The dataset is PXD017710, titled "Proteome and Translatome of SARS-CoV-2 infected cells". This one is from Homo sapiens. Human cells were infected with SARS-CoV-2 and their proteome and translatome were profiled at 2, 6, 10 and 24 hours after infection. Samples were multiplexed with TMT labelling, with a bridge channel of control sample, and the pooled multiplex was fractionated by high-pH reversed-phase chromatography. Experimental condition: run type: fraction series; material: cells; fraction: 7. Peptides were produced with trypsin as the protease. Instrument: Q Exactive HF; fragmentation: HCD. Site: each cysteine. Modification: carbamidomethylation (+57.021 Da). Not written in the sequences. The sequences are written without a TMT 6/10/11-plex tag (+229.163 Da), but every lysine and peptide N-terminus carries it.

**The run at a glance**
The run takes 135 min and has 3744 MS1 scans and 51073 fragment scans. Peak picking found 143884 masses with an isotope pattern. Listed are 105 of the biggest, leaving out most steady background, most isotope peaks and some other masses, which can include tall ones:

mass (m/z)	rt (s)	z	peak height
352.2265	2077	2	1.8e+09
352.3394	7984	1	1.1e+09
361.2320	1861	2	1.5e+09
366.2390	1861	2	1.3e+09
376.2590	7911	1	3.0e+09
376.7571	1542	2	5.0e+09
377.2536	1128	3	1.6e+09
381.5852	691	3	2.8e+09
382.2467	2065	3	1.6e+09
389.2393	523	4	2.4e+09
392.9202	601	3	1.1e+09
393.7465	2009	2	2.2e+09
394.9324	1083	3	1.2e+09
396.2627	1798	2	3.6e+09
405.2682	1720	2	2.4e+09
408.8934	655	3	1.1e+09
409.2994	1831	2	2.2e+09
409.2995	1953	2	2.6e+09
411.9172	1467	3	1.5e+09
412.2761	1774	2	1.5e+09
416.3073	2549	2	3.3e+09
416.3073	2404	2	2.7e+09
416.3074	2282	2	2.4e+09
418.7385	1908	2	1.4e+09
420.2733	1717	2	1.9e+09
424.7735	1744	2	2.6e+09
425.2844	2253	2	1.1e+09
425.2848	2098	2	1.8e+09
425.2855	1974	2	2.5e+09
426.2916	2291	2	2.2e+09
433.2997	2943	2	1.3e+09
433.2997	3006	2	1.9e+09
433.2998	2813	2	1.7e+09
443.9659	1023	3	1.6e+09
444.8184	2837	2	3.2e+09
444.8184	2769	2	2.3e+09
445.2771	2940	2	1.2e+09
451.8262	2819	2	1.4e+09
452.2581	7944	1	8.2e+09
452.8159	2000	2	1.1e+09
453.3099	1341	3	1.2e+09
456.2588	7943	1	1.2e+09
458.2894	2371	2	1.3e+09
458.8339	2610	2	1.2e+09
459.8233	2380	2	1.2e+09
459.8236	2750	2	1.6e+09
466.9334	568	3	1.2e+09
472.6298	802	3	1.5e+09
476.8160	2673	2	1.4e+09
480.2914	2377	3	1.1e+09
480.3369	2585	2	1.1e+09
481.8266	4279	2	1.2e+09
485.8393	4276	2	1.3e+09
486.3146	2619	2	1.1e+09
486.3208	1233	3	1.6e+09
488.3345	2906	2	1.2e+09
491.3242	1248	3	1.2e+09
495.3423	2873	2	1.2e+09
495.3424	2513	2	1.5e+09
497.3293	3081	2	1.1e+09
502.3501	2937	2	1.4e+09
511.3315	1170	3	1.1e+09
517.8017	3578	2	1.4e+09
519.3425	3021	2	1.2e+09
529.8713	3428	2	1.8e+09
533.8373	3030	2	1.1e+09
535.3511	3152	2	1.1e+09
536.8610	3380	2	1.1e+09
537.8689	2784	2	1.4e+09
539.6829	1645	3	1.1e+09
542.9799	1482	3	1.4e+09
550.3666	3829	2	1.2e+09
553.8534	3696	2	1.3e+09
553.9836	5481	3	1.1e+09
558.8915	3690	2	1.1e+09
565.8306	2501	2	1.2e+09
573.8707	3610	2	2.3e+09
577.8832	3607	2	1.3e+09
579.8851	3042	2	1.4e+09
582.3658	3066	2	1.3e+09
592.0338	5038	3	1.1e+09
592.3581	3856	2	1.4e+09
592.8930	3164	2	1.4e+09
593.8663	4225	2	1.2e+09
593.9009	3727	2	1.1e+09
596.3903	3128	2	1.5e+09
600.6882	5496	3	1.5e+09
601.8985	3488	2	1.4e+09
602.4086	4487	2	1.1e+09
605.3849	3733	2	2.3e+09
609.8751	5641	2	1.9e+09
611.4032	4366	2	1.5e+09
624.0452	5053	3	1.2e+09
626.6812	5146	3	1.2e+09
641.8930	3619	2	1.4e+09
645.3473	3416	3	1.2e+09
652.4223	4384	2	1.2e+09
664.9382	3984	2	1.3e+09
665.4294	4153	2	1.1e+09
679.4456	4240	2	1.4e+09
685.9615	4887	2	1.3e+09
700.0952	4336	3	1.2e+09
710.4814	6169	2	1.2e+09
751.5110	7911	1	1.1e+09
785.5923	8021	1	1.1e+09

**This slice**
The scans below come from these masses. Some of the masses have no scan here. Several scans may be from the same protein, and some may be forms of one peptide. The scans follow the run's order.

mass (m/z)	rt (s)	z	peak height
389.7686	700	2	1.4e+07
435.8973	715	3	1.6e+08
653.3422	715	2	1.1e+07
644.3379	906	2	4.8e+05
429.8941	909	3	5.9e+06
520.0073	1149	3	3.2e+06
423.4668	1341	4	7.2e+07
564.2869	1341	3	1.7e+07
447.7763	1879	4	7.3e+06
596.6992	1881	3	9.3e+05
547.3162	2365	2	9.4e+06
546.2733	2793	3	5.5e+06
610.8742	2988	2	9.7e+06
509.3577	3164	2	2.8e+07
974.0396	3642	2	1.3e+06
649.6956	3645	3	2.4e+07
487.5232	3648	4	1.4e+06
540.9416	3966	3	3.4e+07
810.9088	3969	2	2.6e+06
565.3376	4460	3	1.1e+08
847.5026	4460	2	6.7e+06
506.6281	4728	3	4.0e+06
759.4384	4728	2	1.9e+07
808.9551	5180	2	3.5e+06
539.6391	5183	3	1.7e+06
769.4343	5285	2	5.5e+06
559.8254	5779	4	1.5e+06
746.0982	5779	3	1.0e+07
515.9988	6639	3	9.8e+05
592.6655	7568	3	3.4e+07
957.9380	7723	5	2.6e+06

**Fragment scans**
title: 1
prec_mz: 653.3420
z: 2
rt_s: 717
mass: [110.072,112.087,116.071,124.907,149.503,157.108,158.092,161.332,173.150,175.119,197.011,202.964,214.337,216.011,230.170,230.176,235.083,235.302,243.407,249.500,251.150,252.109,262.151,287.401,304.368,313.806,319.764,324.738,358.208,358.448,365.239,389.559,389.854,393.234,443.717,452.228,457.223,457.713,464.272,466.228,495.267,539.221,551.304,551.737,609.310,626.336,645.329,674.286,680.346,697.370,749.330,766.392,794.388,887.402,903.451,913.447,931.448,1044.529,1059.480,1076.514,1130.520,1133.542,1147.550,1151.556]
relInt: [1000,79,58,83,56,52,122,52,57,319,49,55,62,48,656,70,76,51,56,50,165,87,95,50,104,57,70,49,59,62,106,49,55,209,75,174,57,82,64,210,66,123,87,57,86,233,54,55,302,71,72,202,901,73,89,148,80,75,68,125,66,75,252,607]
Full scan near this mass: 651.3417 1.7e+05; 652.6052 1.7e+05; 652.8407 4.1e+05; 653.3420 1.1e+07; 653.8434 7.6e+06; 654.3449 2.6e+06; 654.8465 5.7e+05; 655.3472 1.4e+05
Candidate: YASENHLSR
Probability: 99%
Protein: Transmembrane 4 L6 family member 1 (TM4SF1, P30408)
What each peak is:
175.12: y1 +R
262.15: y2 +S
626.34: y5 +NHL
913.45: y8 +ASE
393.23: b1 +Y
464.27: b2 +A
551.30: b3 +S
680.35: b4 +E
794.39: b5 +N
931.45: b6 +H
466.23: b6^2+
1044.53: b7 +L
157.11: y1-18
158.09: y1-17
358.21: y3-17
495.27: y4-17
609.31: y5-17
457.71: b6-17^2+
365.24: a1
766.39: a5
903.45: a6
251.15: internal HL
252.11: internal NH
452.23: internal NHLS
110.07: H immonium
112.09: R-17 immonium
230.17: whole tag

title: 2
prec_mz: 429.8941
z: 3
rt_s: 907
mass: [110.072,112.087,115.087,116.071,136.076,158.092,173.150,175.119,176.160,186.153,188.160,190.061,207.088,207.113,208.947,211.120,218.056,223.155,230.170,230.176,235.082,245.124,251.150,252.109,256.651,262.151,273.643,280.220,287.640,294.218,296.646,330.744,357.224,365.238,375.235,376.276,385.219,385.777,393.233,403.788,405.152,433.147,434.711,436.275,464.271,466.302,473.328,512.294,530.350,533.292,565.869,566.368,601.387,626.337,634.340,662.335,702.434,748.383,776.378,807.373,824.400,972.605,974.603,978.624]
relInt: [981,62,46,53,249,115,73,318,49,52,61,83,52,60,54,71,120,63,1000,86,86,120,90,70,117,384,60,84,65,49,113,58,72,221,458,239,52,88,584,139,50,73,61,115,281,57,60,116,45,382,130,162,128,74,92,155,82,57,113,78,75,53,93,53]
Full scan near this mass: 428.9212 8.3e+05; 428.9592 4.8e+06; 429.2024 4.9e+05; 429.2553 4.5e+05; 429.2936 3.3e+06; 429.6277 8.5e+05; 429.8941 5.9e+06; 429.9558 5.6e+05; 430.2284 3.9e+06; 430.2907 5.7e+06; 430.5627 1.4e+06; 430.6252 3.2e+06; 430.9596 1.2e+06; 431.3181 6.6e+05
Compared with scan 1, this peptide measures about 18.01 Da lighter. Shared peaks include scan 1's b1, b2, y1, y2 and y5. Moved by the same mass: scan 1's b3 to 533.29, b4 to 662.34, b5 to 776.38.
Candidate: YAS(-18.01)ENHLSR
Probability: 90%
Protein: Transmembrane 4 L6 family member 1 (TM4SF1, P30408)
What each peak is:
175.12: y1 +R
262.15: y2 +S
375.24: y3 +L
512.29: y4 +H
256.65: y4^2+
626.34: y5 +N
824.40: y7 +S(-18.01)E
393.23: b1 +Y
464.27: b2 +A
533.29: b3 +S(-18.01)
662.34: b4 +E
776.38: b5 +N
158.09: y1-17
245.12: y2-17
357.22: y3-18
807.37: y7-17
365.24: a1
436.28: a2
634.34: a4
748.38: a5
223.16: internal HL-28
251.15: internal HL
252.11: internal NH
110.07: H immonium
112.09: R-17 immonium
136.08: Y immonium
230.17: whole tag

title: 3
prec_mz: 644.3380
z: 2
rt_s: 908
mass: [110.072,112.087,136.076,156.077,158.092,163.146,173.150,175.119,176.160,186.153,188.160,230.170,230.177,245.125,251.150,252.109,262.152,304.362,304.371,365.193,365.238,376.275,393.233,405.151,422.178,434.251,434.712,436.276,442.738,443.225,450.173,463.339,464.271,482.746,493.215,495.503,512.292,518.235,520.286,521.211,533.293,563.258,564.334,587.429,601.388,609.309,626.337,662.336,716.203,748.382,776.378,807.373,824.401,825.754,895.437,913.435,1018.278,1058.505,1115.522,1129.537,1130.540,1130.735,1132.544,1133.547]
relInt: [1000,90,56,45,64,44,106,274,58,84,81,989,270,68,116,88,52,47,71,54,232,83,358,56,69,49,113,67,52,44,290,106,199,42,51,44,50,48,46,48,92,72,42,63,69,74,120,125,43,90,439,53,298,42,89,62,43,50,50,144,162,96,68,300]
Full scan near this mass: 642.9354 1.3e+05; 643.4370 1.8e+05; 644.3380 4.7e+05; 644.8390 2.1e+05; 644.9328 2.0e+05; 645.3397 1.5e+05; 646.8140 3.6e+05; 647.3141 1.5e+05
Same neutral mass as scan 2, in a different charge state and at about the same time. Recurring here: that scan's b3, b4, b5, y1, y2, y4, y5 and y7.
Candidate: YAS(-18.01)ENHLSR
Probability: 90%
Protein: Transmembrane 4 L6 family member 1 (TM4SF1, P30408)
What each peak is:
175.12: y1 +R
262.15: y2 +S
512.29: y4 +HL
626.34: y5 +N
824.40: y7 +S(-18.01)E
895.44: y8 +A
393.23: b1 +Y
464.27: b2 +A
533.29: b3 +S(-18.01)
662.34: b4 +E
776.38: b5 +N
913.44: b6 +H
158.09: y1-17
245.13: y2-17
609.31: y5-17
807.37: y7-17
365.24: a1
436.28: a2
748.38: a5
251.15: internal HL
252.11: internal NH
365.19: internal NHL
450.17: internal S(-18.01)ENH
110.07: H immonium
112.09: R-17 immonium
136.08: Y immonium
230.17: whole tag

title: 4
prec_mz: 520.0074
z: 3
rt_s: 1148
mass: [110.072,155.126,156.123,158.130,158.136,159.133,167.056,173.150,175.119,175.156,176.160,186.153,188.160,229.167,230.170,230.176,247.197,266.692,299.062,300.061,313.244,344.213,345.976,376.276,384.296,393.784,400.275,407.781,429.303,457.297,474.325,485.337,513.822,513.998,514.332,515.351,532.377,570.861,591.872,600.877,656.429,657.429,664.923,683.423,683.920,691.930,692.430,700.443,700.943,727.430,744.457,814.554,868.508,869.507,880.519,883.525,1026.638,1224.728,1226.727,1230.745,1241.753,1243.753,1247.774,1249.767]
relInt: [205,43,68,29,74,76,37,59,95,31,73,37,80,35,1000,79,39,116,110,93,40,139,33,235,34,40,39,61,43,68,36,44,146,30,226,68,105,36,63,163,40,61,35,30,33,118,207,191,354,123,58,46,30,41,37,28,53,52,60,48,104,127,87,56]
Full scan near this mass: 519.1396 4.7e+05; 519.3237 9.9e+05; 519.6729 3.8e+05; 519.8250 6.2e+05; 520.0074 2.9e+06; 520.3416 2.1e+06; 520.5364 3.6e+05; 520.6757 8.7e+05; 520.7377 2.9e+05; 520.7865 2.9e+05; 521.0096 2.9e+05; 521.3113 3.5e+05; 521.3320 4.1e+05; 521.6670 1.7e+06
Candidate: NLKPDRK
Probability: 50%
Close rivals: NIKPDRK [50%]
Protein: GRB2-associated-binding protein 1 (GAB1, Q13480) (or a close relative)
What each peak is under the best match:
376.28: y1 +K
532.38: y2 +R
266.69: y2^2+
744.46: y4 +PD
344.21: b1 +N
457.30: b2 +L
814.55: b3 +K
407.78: b3^2+
1026.64: b5 +PD
513.82: b5^2+
591.87: b6^2+ +R
515.35: y2-17
727.43: y4-17
429.30: a2
514.00: prec-18^3+
514.33: prec-17^3+
230.17: whole tag

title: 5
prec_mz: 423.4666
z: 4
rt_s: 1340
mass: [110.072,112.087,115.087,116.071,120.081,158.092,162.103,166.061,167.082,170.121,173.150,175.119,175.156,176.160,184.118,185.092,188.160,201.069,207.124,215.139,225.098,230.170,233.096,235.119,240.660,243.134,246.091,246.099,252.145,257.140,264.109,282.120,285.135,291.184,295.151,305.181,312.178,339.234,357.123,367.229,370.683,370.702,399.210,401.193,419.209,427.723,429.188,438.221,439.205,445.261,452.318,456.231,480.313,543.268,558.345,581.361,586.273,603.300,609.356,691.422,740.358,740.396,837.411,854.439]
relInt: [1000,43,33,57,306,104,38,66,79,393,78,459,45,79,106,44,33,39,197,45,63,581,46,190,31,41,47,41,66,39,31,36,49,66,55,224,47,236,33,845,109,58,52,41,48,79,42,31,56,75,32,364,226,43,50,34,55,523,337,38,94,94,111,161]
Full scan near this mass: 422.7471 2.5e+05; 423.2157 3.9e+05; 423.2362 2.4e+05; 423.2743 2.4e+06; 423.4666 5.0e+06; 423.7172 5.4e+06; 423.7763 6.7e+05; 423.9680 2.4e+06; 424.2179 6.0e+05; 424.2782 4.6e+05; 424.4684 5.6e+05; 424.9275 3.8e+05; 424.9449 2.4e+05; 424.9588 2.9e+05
Candidate: HLEMNPHFGSHR
Probability: 99%
Protein: ATP-dependent RNA helicase A (DHX9, Q08211)
What each peak is:
175.12: y1 +R
312.18: y2 +H
399.21: y3 +S
456.23: y4 +G
603.30: y5 +F
740.36: y6 +H
370.68: y6^2+
837.41: y7 +P
419.21: y7^2+
367.23: b1 +H
184.12: b1^2+
480.31: b2 +L
240.66: b2^2+
609.36: b3 +E
305.18: b3^2+
740.40: b4 +M
370.70: b4^2+
854.44: b5 +N
427.72: b5^2+
158.09: y1-17
295.15: y2-17
438.22: y4-18
439.21: y4-17
586.27: y5-17
339.23: a1
452.32: a2
581.36: a3
207.12: internal PH-28
215.14: internal LE-28
225.10: internal SH
235.12: internal PH
243.13: internal LE
246.09: internal MN
257.14: internal HF-28
264.11: internal GSH-18
282.12: internal GSH
285.14: internal HF
429.19: internal HFGS
110.07: H immonium
112.09: R-17 immonium
120.08: F immonium
230.17: whole tag

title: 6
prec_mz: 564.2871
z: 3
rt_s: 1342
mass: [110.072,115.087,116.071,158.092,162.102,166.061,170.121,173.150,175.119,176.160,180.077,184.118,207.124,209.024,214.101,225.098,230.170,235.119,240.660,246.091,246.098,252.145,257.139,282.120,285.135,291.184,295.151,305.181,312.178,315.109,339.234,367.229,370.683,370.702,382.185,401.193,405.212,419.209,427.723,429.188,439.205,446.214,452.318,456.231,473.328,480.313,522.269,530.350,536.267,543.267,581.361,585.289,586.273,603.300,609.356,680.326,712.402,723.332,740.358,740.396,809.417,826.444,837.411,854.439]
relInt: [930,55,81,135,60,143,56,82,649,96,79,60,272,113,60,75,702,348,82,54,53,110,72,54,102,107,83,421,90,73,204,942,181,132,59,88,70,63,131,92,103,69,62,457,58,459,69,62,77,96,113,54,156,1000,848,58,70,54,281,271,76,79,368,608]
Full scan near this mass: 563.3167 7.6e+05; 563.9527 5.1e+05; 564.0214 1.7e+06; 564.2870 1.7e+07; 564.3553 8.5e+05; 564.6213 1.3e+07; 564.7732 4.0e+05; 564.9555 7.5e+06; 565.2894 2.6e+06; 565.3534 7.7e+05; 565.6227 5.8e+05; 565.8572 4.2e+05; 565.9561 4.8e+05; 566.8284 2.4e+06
The same neutral mass as scan 5, at another charge and at about the same time. The peaks in common include scan 5's y1, y2, y4, y5, y6, y6^2+, y7 and y7^2+.
Candidate: HLEMNPHFGSHR
Probability: 99%
Protein: ATP-dependent RNA helicase A (DHX9, Q08211)
What each peak is:
175.12: y1 +R
312.18: y2 +H
456.23: y4 +GS
603.30: y5 +F
740.36: y6 +H
370.68: y6^2+
837.41: y7 +P
419.21: y7^2+
367.23: b1 +H
184.12: b1^2+
480.31: b2 +L
240.66: b2^2+
609.36: b3 +E
305.18: b3^2+
740.40: b4 +M
370.70: b4^2+
854.44: b5 +N
427.72: b5^2+
158.09: y1-17
295.15: y2-17
382.19: y3-17
439.21: y4-17
585.29: y5-18
586.27: y5-17
723.33: y6-17
536.27: b7-17^2+
339.23: a1
452.32: a2
581.36: a3
712.40: a4
826.44: a5
207.12: internal PH-28
225.10: internal SH
235.12: internal PH
246.09: internal MN
257.14: internal HF-28
282.12: internal GSH
285.14: internal HF
429.19: internal HFGS
110.07: H immonium
230.17: whole tag

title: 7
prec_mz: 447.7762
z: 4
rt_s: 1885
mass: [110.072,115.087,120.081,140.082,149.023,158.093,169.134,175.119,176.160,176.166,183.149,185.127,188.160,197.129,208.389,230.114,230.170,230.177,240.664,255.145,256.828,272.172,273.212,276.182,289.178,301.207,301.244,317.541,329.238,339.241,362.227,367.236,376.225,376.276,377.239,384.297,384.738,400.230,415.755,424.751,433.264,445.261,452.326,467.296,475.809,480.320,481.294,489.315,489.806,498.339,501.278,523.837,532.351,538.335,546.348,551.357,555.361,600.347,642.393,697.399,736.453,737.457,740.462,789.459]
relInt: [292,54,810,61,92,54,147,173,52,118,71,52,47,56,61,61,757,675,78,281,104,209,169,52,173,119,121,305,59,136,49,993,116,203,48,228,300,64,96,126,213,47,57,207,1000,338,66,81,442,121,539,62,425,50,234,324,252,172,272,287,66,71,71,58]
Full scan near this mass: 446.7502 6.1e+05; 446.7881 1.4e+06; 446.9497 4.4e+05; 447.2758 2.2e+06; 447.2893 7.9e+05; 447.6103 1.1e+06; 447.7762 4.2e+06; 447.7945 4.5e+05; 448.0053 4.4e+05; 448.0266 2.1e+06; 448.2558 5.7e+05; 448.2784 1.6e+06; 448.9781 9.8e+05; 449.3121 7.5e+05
Candidate: RRPEPIIPVTQPR
Probability: 99%
Protein: Symplekin (SYMPK, Q92797)
What each peak is:
175.12: y1 +R
272.17: y2 +P
400.23: y3 +Q
501.28: y4 +T
600.35: y5 +V
697.40: y6 +P
384.74: b4^2+
256.83: b4^3+
433.26: b5^2+ +P
289.18: b5^3+
489.81: b6^2+ +I
546.35: b7^2+ +I
158.09: y1-17
255.15: y2-17
376.23: b4-17^2+
424.75: b5-17^2+
481.29: b6-17^2+
230.17: whole tag

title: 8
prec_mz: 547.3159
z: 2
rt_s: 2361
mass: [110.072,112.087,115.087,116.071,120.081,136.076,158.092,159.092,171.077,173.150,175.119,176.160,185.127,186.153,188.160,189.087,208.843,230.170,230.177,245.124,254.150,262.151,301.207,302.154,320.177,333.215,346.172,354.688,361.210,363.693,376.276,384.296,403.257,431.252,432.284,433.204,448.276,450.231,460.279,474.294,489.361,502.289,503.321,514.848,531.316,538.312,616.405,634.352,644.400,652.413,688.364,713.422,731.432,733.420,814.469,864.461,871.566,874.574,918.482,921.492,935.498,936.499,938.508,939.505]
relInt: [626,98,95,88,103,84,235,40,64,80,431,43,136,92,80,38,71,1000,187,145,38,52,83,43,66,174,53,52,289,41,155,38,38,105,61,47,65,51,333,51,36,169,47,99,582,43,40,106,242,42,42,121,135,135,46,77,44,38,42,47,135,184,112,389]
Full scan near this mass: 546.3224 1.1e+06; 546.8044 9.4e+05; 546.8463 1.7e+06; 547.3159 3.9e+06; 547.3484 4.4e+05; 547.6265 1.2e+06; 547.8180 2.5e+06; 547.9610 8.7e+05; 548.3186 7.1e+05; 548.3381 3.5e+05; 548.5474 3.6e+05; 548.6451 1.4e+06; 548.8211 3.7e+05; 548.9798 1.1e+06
Candidate: MVALSTSR
Probability: 99%
Protein: Queuine tRNA-ribosyltransferase catalytic subunit 1 (QTRT1, Q9BXR0)
What each peak is:
175.12: y1 +R
262.15: y2 +S
450.23: y4 +ST
634.35: y6 +AL
733.42: y7 +V
361.21: b1 +M
460.28: b2 +V
531.32: b3 +A
644.40: b4 +L
731.43: b5 +S
158.09: y1-17
245.12: y2-17
346.17: y3-17
433.20: y4-17
713.42: b5-18
814.47: b6-18
333.22: a1
432.28: a2
503.32: a3
616.41: a4
538.31: prec-18^2+
112.09: R-17 immonium
230.17: whole tag

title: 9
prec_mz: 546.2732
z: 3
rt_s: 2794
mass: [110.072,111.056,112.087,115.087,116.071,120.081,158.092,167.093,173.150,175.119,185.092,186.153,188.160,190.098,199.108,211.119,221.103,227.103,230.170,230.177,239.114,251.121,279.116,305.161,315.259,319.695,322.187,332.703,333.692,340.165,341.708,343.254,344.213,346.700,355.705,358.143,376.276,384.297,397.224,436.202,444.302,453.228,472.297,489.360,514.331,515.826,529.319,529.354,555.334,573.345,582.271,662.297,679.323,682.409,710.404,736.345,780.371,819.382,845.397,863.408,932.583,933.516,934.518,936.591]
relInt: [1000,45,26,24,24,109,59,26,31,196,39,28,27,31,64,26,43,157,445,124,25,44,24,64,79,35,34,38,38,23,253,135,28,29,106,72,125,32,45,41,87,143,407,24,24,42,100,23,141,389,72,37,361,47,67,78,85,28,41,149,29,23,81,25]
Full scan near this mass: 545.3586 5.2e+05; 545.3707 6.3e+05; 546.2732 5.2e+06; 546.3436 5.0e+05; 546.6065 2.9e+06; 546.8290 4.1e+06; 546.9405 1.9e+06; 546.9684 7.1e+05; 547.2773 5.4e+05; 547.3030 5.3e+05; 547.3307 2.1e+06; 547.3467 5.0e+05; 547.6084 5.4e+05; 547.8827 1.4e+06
Candidate: LETHM(+15.99)TPEMFR
Probability: 99%
Protein: ATP-dependent RNA helicase A (DHX9, Q08211)
What each peak is:
175.12: y1 +R
322.19: y2 +F
453.23: y3 +M
582.27: y4 +E
679.32: y5 +P
340.17: y5^2+
780.37: y6 +T
343.25: b1 +L
472.30: b2 +E
573.35: b3 +T
710.40: b4 +H
355.71: b4^2+
158.09: y1-17
305.16: y2-17
436.20: y3-17
662.30: y5-17
863.41: y7-64
555.33: b3-18
346.70: b4-18^2+
315.26: a1
444.30: a2
682.41: a4
199.11: internal TP
211.12: internal TH-28
221.10: internal TH-18
227.10: internal PE
239.11: internal TH
251.12: internal MF-28
279.12: internal MF
358.14: internal PEM
110.07: H immonium
112.09: R-17 immonium
120.08: F immonium
230.17: whole tag

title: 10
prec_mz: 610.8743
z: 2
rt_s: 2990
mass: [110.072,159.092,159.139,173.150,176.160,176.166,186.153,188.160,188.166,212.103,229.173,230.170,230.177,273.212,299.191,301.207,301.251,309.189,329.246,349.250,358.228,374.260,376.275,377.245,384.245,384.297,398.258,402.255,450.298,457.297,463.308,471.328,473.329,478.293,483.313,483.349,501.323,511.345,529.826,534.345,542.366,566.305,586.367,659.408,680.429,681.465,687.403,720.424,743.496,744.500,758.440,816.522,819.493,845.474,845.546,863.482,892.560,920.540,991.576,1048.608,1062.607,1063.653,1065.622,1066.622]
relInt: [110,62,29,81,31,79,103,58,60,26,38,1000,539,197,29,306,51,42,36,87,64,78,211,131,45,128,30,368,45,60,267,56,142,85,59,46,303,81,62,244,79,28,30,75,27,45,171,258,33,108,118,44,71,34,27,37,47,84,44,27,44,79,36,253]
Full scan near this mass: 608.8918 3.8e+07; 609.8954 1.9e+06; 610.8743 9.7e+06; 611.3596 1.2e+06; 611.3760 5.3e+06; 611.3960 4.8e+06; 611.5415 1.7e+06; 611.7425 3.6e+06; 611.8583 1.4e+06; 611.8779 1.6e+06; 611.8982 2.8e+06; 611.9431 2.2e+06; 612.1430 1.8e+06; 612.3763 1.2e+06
Candidate: ATVWASK
Probability: 99%
Protein: ATP-dependent RNA helicase A (DHX9, Q08211)
What each peak is:
376.28: y1 +K
463.31: y2 +S
534.35: y3 +A
720.42: y4 +W
819.49: y5 +V
920.54: y6 +T
301.21: b1 +A
402.26: b2 +T
501.32: b3 +V
687.40: b4 +W
758.44: b5 +A
845.47: b6 +S
384.25: b2-18
483.31: b3-18
273.21: a1
374.26: a2
473.33: a3
659.41: a4
159.09: W immonium
230.17: whole tag

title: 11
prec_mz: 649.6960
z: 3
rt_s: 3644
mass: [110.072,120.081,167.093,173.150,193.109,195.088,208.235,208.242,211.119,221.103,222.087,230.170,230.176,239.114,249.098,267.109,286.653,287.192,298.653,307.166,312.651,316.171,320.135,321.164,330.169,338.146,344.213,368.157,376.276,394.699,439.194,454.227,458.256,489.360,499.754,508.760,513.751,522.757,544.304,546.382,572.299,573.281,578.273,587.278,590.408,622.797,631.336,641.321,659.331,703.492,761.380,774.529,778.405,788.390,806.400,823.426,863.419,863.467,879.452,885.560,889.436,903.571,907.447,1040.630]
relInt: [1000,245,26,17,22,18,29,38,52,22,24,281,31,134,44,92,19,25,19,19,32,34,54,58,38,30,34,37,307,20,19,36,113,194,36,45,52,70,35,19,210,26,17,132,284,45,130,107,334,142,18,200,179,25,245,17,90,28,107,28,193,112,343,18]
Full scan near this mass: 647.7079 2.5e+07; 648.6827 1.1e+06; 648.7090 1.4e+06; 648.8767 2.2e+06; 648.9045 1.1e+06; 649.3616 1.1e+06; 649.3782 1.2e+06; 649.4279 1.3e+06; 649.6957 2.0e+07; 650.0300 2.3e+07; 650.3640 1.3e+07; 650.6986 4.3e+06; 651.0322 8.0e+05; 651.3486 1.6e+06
Candidate: GGNNSFTHEALTLK
Probability: 99%
Protein: Signal recognition particle receptor subunit alpha (SRPRA, P08240)
What each peak is:
376.28: y1 +K
489.36: y2 +L
590.41: y3 +T
703.49: y4 +L
774.53: y5 +A
903.57: y6 +E
1040.63: y7 +H
287.19: b1 +G
344.21: b2 +G
458.26: b3 +N
572.30: b4 +N
659.33: b5 +S
806.40: b6 +F
907.45: b7 +T
522.76: b8^2+ +H
587.28: b9^2+ +E
622.80: b10^2+ +A
885.56: y6-18
641.32: b5-18
788.39: b6-18
889.44: b7-18
513.75: b8-18^2+
578.27: b9-18^2+
544.30: a4
631.34: a5
778.41: a6
879.45: a7
211.12: internal TH-28
221.10: internal TH-18
239.11: internal TH
249.10: internal HE-18
267.11: internal HE
320.14: internal HEA-18
338.15: internal HEA
368.16: internal THE
439.19: internal THEA
110.07: H immonium
120.08: F immonium
230.17: whole tag

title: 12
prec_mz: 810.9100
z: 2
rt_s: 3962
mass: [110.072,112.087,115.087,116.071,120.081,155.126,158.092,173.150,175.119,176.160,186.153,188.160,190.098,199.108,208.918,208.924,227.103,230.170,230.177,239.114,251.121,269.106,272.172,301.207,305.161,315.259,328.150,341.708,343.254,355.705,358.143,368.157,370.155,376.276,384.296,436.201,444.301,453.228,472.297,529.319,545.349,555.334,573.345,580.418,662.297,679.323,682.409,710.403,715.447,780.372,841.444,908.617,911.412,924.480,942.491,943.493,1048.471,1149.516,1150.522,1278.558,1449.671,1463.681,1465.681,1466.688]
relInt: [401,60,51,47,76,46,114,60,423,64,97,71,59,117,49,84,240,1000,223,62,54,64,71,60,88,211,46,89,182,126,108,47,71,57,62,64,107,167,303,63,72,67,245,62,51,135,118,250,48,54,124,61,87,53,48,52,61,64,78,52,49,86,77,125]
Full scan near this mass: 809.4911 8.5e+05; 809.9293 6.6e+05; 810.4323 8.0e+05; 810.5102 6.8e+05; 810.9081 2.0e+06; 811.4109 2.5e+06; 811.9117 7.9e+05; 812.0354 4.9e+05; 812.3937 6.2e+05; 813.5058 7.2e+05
Against scan 9, the neutral mass is about 15.99 Da lighter. The peaks in common include that scan's b1, b2, b3, b4, y1, y3, y5 and y6.
Candidate: LETHMTPEMFR
Probability: 99%
Protein: ATP-dependent RNA helicase A (DHX9, Q08211)
What each peak is:
175.12: y1 +R
453.23: y3 +MF
679.32: y5 +PE
780.37: y6 +T
911.41: y7 +M
1048.47: y8 +H
1149.52: y9 +T
1278.56: y10 +E
343.25: b1 +L
472.30: b2 +E
573.35: b3 +T
710.40: b4 +H
841.44: b5 +M
942.49: b6 +T
158.09: y1-17
305.16: y2-17
436.20: y3-17
662.30: y5-17
555.33: b3-18
924.48: b6-18
315.26: a1
444.30: a2
545.35: a3
682.41: a4
199.11: internal TP
227.10: internal PE
239.11: internal TH
269.11: internal HM
328.15: internal TPE
358.14: internal PEM
368.16: internal ETH
370.16: internal THM
110.07: H immonium
112.09: R-17 immonium
120.08: F immonium
230.17: whole tag
943.49: b6 isotope
1150.52: y9 isotope

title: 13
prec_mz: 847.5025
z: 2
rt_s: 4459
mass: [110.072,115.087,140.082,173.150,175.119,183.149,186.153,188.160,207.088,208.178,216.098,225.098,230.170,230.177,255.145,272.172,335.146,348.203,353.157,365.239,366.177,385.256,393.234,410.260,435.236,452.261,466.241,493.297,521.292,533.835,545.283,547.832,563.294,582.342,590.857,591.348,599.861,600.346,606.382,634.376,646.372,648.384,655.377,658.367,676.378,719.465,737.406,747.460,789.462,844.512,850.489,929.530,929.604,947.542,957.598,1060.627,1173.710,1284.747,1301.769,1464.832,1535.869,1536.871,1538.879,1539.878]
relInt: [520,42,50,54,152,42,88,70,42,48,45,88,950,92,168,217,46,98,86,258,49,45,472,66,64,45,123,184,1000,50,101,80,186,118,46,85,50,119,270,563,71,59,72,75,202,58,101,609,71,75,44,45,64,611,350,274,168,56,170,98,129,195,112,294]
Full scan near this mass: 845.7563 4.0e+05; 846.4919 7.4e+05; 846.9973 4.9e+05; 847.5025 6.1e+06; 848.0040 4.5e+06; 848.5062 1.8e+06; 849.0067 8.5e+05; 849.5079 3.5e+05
Candidate: YQILPLHSQIPR
Probability: 99%
Protein: ATP-dependent RNA helicase A (DHX9, Q08211)
What each peak is:
175.12: y1 +R
272.17: y2 +P
385.26: y3 +I
600.35: y5 +SQ
737.41: y6 +H
850.49: y7 +L
947.54: y8 +P
1060.63: y9 +L
1173.71: y10 +I
1301.77: y11 +Q
393.23: b1 +Y
521.29: b2 +Q
634.38: b3 +I
747.46: b4 +L
844.51: b5 +P
957.60: b6 +L
547.83: b7^2+ +H
591.35: b8^2+ +S
655.38: b9^2+ +Q
255.15: y2-17
929.53: y8-18
1284.75: y11-17
646.37: b9-18^2+
365.24: a1
493.30: a2
606.38: a3
719.47: a4
929.60: a6
207.09: internal HS-18
216.10: internal SQ
225.10: internal HS
335.15: internal HSQ-18
348.20: internal PLH
353.16: internal HSQ
435.24: internal PLHS
466.24: internal LHSQ
563.29: internal PLHSQ
676.38: internal PLHSQI
110.07: H immonium
230.17: whole tag

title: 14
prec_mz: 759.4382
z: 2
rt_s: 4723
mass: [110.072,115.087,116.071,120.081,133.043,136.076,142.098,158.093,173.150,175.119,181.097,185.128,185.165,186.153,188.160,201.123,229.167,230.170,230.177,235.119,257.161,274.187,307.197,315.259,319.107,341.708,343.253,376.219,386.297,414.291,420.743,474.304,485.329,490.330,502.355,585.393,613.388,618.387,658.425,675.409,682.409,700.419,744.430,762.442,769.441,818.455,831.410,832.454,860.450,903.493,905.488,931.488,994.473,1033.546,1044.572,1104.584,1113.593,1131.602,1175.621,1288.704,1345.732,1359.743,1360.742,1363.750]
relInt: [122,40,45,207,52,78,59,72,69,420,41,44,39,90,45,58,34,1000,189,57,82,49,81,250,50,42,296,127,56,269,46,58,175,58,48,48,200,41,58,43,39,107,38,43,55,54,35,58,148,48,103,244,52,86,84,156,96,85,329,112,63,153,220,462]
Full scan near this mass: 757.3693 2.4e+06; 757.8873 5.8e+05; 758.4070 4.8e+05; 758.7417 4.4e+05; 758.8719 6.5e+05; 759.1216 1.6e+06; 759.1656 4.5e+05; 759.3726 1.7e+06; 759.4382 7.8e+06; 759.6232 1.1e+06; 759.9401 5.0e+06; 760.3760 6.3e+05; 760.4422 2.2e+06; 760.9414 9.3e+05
Candidate: LAAQSCALSLVR
Probability: 99%
Protein: ATP-dependent RNA helicase A (DHX9, Q08211)
What each peak is:
175.12: y1 +R
274.19: y2 +V
474.30: y4 +SL
658.43: y6 +AL
818.46: y7 +C
905.49: y8 +S
1033.55: y9 +Q
1104.58: y10 +A
1175.62: y11 +A
343.25: b1 +L
414.29: b2 +A
485.33: b3 +A
613.39: b4 +Q
700.42: b5 +S
860.45: b6 +C
931.49: b7 +A
1044.57: b8 +L
1131.60: b9 +S
158.09: y1-17
257.16: y2-17
682.41: b5-18
1113.59: b9-18
315.26: a1
386.30: a2
585.39: a4
832.45: a6
903.49: a7
185.13: internal AL
201.12: internal LS
319.11: internal SCA
133.04: C(cam) immonium
230.17: whole tag

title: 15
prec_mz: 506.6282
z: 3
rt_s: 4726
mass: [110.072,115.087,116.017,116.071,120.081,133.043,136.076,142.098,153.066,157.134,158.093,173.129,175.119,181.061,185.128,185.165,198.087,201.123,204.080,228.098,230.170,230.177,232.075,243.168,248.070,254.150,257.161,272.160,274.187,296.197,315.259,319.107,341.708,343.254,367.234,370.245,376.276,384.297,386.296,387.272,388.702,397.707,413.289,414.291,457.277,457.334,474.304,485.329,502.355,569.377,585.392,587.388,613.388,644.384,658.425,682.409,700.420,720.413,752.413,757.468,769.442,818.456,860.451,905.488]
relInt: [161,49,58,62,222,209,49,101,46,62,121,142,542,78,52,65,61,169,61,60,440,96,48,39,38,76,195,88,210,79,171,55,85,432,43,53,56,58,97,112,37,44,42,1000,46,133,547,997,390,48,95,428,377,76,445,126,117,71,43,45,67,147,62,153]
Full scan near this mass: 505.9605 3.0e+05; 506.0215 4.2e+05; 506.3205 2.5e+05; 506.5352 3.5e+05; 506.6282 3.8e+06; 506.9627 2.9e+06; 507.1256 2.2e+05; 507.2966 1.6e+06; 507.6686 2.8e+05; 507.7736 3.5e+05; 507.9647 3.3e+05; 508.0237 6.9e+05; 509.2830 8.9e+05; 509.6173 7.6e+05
Same neutral mass as scan 14, at another charge and at about the same time. Shared peaks include that scan's b5, b6, y1, y2, y4, y6, y7 and y8.
Candidate: LAAQSCALSLVR
Probability: 99%
Protein: ATP-dependent RNA helicase A (DHX9, Q08211)
What each peak is:
175.12: y1 +R
274.19: y2 +V
387.27: y3 +L
474.30: y4 +S
587.39: y5 +L
658.43: y6 +A
818.46: y7 +C
905.49: y8 +S
343.25: b1 +L
414.29: b2 +A
485.33: b3 +A
613.39: b4 +Q
700.42: b5 +S
860.45: b6 +C
158.09: y1-17
257.16: y2-17
370.25: y3-17
457.28: y4-17
569.38: y5-18
682.41: b5-18
315.26: a1
386.30: a2
457.33: a3
585.39: a4
157.13: internal AL-28
173.13: internal LS-28
185.13: internal AL
201.12: internal LS
204.08: internal CA-28
232.08: internal CA
248.07: internal SC
254.15: internal ALS-18
272.16: internal ALS
319.11: internal SCA
133.04: C(cam) immonium
230.17: whole tag

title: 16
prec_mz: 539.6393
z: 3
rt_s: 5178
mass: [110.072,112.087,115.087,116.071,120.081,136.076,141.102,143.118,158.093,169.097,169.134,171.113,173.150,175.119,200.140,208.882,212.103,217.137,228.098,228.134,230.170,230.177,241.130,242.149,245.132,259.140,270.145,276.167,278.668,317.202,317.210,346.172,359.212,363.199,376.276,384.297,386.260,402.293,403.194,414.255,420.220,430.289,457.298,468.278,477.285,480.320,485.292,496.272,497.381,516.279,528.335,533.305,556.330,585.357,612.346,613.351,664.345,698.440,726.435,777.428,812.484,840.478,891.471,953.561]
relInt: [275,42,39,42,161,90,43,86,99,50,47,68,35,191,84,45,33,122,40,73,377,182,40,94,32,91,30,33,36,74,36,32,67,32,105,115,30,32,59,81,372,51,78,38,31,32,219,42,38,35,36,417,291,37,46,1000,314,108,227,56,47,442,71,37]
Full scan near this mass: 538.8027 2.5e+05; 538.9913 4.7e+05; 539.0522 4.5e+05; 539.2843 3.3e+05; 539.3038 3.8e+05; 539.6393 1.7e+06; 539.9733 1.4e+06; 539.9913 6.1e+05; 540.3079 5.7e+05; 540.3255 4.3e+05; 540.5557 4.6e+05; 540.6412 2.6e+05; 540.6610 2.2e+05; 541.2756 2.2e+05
Candidate: PSAAGINLMIGSTR
Probability: 99%
Protein: ATP-dependent RNA helicase A (DHX9, Q08211)
What each peak is:
175.12: y1 +R
276.17: y2 +T
363.20: y3 +S
420.22: y4 +G
533.31: y5 +I
664.35: y6 +M
777.43: y7 +L
891.47: y8 +N
414.26: b2 +PS
485.29: b3 +A
556.33: b4 +A
613.35: b5 +G
726.44: b6 +I
840.48: b7 +N
953.56: b8 +L
158.09: y1-17
259.14: y2-17
346.17: y3-17
403.19: y4-17
516.28: y5-17
386.26: a2
457.30: a3
528.34: a4
585.36: a5
698.44: a6
812.48: a7
143.12: internal GI-28
171.11: internal GI
200.14: internal IN-28
217.14: internal LM-28
228.13: internal IN
242.15: internal AGI
245.13: internal LM
112.09: R-17 immonium
230.17: whole tag

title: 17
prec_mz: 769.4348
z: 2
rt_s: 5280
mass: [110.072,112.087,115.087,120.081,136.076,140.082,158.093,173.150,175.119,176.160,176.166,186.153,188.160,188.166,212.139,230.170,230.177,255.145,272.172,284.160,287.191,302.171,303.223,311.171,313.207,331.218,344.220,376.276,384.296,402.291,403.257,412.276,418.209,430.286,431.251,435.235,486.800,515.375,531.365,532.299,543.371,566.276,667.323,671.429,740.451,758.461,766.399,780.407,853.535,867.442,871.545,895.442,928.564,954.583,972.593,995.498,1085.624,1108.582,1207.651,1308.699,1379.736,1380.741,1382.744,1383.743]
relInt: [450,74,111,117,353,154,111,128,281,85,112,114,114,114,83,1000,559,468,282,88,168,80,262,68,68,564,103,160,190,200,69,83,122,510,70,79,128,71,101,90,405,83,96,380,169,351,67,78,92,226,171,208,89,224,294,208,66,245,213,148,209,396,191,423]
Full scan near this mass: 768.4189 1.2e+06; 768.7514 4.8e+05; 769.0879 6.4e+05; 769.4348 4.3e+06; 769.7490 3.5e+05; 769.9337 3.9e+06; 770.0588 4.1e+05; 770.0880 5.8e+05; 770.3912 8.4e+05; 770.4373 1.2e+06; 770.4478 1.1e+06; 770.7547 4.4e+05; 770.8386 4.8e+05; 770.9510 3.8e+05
Candidate: TVIQSLTMYPR
Probability: 99%
Protein: Symplekin (SYMPK, Q92797)
What each peak is:
175.12: y1 +R
272.17: y2 +P
435.24: y3 +Y
566.28: y4 +M
667.32: y5 +T
780.41: y6 +L
867.44: y7 +S
995.50: y8 +Q
1108.58: y9 +I
1207.65: y10 +V
331.22: b1 +T
430.29: b2 +V
543.37: b3 +I
671.43: b4 +Q
758.46: b5 +S
871.55: b6 +L
972.59: b7 +T
158.09: y1-17
255.15: y2-17
418.21: y3-17
412.28: b2-18
740.45: b5-18
853.54: b6-18
954.58: b7-18
1085.62: b8-18
303.22: a1
402.29: a2
515.38: a3
284.16: internal SLT-18
302.17: internal SLT
112.09: R-17 immonium
136.08: Y immonium
230.17: whole tag

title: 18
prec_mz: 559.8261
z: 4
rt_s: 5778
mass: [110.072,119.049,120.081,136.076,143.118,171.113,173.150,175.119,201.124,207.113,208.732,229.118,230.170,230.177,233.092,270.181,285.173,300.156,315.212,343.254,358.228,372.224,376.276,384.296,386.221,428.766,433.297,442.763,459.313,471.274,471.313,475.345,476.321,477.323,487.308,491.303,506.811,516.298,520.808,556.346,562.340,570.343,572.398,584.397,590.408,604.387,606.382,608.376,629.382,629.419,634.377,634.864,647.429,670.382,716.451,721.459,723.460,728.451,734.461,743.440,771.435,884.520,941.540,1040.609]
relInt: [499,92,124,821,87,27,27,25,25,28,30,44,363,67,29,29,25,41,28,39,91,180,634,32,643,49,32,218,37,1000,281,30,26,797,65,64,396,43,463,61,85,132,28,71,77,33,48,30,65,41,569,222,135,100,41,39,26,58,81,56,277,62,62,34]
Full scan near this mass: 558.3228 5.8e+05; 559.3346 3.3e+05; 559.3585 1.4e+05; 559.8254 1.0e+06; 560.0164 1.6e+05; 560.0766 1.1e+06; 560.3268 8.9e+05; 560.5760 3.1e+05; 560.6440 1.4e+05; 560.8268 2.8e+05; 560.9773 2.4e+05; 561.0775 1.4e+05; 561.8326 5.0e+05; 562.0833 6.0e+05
Candidate: QLYHLGVVEAYSGLTK
Probability: 99%
Protein: ATP-dependent RNA helicase A (DHX9, Q08211)
What each peak is:
376.28: y1 +K
477.32: y2 +T
590.41: y3 +L
647.43: y4 +G
734.46: y5 +S
358.23: b1 +Q
471.31: b2 +L
634.38: b3 +Y
771.44: b4 +H
386.22: b4^2+
884.52: b5 +L
442.76: b5^2+
941.54: b6 +G
471.27: b6^2+
1040.61: b7 +V
520.81: b7^2+
570.34: b8^2+ +V
634.86: b9^2+ +E
670.38: b10^2+ +A
459.31: y2-18
572.40: y3-18
629.42: y4-18
315.21: y4-18^2+
716.45: y5-18
606.38: a3
743.44: a4
143.12: internal LG-28
171.11: internal LG
201.12: internal VE-28
229.12: internal VE
270.18: internal LGV
300.16: internal VEA
110.07: H immonium
136.08: Y immonium
230.17: whole tag

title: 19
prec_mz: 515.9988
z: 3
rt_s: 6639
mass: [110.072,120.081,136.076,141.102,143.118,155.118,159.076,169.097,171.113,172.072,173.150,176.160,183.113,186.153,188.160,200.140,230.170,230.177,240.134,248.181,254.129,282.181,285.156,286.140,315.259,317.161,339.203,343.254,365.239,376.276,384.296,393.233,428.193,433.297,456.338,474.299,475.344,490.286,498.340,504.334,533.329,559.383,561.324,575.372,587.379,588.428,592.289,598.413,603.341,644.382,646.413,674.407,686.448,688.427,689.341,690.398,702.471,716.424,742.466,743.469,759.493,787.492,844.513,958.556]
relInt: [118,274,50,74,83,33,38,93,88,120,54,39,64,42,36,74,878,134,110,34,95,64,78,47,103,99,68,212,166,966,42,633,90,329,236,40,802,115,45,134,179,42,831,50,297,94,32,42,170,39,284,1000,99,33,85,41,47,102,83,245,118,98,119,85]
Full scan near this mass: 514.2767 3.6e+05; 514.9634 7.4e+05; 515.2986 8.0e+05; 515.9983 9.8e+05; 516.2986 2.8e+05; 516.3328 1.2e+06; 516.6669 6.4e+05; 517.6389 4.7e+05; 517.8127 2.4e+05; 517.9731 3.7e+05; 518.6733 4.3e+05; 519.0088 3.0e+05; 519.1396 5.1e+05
Candidate: YPALIGNLVK
Probability: 99%
Protein: Large ribosomal subunit protein bL20m (MRPL20, Q9BYC9)
What each peak is:
376.28: y1 +K
475.34: y2 +V
588.43: y3 +L
702.47: y4 +N
759.49: y5 +G
393.23: b1 +Y
490.29: b2 +P
561.32: b3 +A
674.41: b4 +L
787.49: b5 +I
844.51: b6 +G
958.56: b7 +N
742.47: y5-17
365.24: a1
533.33: a3
646.41: a4
141.10: internal PA-28
143.12: internal IG-28
169.10: internal PA
171.11: internal IG
172.07: internal GN
282.18: internal PAL
285.16: internal IGN
136.08: Y immonium
230.17: whole tag

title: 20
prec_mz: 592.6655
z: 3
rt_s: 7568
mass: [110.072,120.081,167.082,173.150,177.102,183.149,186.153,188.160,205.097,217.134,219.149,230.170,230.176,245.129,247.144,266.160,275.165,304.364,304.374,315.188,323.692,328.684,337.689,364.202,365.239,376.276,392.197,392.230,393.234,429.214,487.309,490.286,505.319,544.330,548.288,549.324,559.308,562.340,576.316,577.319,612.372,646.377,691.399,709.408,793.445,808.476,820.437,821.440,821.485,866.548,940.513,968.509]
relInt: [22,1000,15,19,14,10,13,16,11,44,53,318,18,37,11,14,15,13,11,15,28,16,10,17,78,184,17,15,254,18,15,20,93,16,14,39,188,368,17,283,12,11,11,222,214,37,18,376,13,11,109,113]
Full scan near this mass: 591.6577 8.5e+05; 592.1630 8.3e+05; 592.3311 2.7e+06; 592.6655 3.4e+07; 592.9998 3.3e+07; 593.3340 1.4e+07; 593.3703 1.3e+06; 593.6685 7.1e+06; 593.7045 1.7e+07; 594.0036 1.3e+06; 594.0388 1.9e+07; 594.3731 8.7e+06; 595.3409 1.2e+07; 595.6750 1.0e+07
Candidate: YPSPFFVFGEK
Probability: 99%
Protein: ATP-dependent RNA helicase A (DHX9, Q08211)
What each peak is:
376.28: y1 +K
505.32: y2 +E
562.34: y3 +G
709.41: y4 +F
808.48: y5 +V
393.23: b1 +Y
490.29: b2 +P
577.32: b3 +S
821.44: b5 +PF
968.51: b6 +F
487.31: y2-18
544.33: y3-18
691.40: y4-18
559.31: b3-18
365.24: a1
549.32: a3
793.45: a5
940.51: a6
177.10: internal FG-28
205.10: internal FG
217.13: internal PF-28
219.15: internal FV-28
245.13: internal PF
247.14: internal FV
392.20: internal PFF
429.21: internal PSPF
120.08: F immonium
230.17: whole tag

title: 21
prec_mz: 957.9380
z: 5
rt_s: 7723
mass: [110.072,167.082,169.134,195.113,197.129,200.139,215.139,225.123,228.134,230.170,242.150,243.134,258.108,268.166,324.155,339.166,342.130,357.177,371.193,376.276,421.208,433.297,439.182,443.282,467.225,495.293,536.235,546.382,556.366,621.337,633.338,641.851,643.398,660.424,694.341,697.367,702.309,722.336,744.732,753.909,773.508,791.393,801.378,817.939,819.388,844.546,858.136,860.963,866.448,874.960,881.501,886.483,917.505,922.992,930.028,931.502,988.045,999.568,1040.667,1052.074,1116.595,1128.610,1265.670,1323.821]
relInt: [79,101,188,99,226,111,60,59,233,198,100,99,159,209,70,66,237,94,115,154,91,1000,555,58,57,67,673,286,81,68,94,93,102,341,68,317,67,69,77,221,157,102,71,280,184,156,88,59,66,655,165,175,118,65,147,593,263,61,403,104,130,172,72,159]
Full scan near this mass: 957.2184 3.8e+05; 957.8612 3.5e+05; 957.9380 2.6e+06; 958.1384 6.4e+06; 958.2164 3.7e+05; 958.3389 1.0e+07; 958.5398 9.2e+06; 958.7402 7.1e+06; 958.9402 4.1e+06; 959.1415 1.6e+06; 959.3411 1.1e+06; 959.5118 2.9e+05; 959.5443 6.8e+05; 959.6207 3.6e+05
Candidate: VNLSQDLEHQLQNIIQELNLEILPPPEDPSVPVALNIGK
Probability: 99%
Protein: ATP-dependent RNA helicase A (DHX9, Q08211)
What each peak is:
376.28: y1 +K
433.30: y2 +G
546.38: y3 +I
660.42: y4 +N
773.51: y5 +L
844.55: y6 +A
1040.67: y8 +PV
1323.82: y11 +PSV
881.50: y15^2+
930.03: y16^2+ +P
443.28: b2 +VN
556.37: b3 +L
643.40: b4 +S
886.48: b6 +QD
999.57: b7 +L
1128.61: b8 +E
1265.67: b9 +H
633.34: b9^2+
697.37: b10^2+ +Q
753.91: b11^2+ +L
817.94: b12^2+ +Q
874.96: b13^2+ +N
931.50: b14^2+ +I
988.05: b15^2+ +I
1052.07: b16^2+ +Q
1116.60: b17^2+ +E
866.45: b13-17^2+
922.99: b14-17^2+
169.13: internal VP-28
195.11: internal PP
197.13: internal VP
200.14: internal NL-28
215.14: internal LE-28
225.12: internal LE-18
228.13: internal NL
242.15: internal QL
243.13: internal LE
258.11: internal QE
268.17: internal PVA
324.16: internal PPE
342.13: internal PED
357.18: internal QDL
371.19: internal IQE
421.21: internal PPPE
439.18: internal PPED
495.29: internal PVALN
536.24: internal PPPED
110.07: H immonium
230.17: whole tag

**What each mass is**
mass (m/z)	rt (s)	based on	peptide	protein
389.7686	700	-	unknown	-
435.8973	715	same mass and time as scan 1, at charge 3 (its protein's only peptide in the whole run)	YASENHLSR	TM4SF1 (rests on one peptide)
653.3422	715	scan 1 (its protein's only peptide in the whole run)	YASENHLSR	TM4SF1 (rests on one peptide)
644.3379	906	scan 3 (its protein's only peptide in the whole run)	YAS(-18.01)ENHLSR	TM4SF1 (rests on one peptide)
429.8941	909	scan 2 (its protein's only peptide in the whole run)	YAS(-18.01)ENHLSR	TM4SF1 (rests on one peptide)
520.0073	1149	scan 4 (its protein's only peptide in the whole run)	NLKPDRK (I or L uncertain)	GAB1 (or a close relative) (rests on one peptide)
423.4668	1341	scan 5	HLEMNPHFGSHR	DHX9
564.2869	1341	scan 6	HLEMNPHFGSHR	DHX9
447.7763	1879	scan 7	RRPEPIIPVTQPR	SYMPK
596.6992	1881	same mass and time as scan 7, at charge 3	RRPEPIIPVTQPR	SYMPK
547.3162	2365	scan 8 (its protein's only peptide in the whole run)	MVALSTSR	QTRT1 (rests on one peptide)
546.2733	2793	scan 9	LETHM(+15.99)TPEMFR	DHX9
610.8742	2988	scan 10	ATVWASK	DHX9
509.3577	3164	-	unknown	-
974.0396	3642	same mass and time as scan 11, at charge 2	GGNNSFTHEALTLK	SRPRA
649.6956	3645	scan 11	GGNNSFTHEALTLK	SRPRA
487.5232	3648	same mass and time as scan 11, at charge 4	GGNNSFTHEALTLK	SRPRA
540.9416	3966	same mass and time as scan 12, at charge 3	LETHMTPEMFR	DHX9
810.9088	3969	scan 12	LETHMTPEMFR	DHX9
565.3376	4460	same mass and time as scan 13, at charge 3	YQILPLHSQIPR	DHX9
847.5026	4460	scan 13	YQILPLHSQIPR	DHX9
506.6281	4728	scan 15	LAAQSCALSLVR	DHX9
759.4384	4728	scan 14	LAAQSCALSLVR	DHX9
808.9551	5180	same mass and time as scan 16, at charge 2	PSAAGINLMIGSTR	DHX9
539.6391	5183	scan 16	PSAAGINLMIGSTR	DHX9
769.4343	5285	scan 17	TVIQSLTMYPR	SYMPK
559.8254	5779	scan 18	QLYHLGVVEAYSGLTK	DHX9
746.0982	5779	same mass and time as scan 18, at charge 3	QLYHLGVVEAYSGLTK	DHX9
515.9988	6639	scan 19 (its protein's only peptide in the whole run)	YPALIGNLVK	MRPL20 (rests on one peptide)
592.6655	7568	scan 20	YPSPFFVFGEK	DHX9
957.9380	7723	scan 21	VNLSQDLEHQLQNIIQELNLEILPPPEDPSVPVALNIGK	DHX9

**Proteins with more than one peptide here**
- Scans 5, 6, 9, 10, 12, 13, 14, 15, 16, 18, 20 and 21: 9 peptides of ATP-dependent RNA helicase A (DHX9, Q08211). These scans cover residues 237-264, 276-314, 669-692, 749-755, 785-795, 1038-1048 and 1141-1154 of its 1270 residues.
- Scans 7 and 17: 2 peptides of Symplekin (SYMPK, Q92797). These scans cover residues 521-533 and 1001-1011 of its 1274 residues.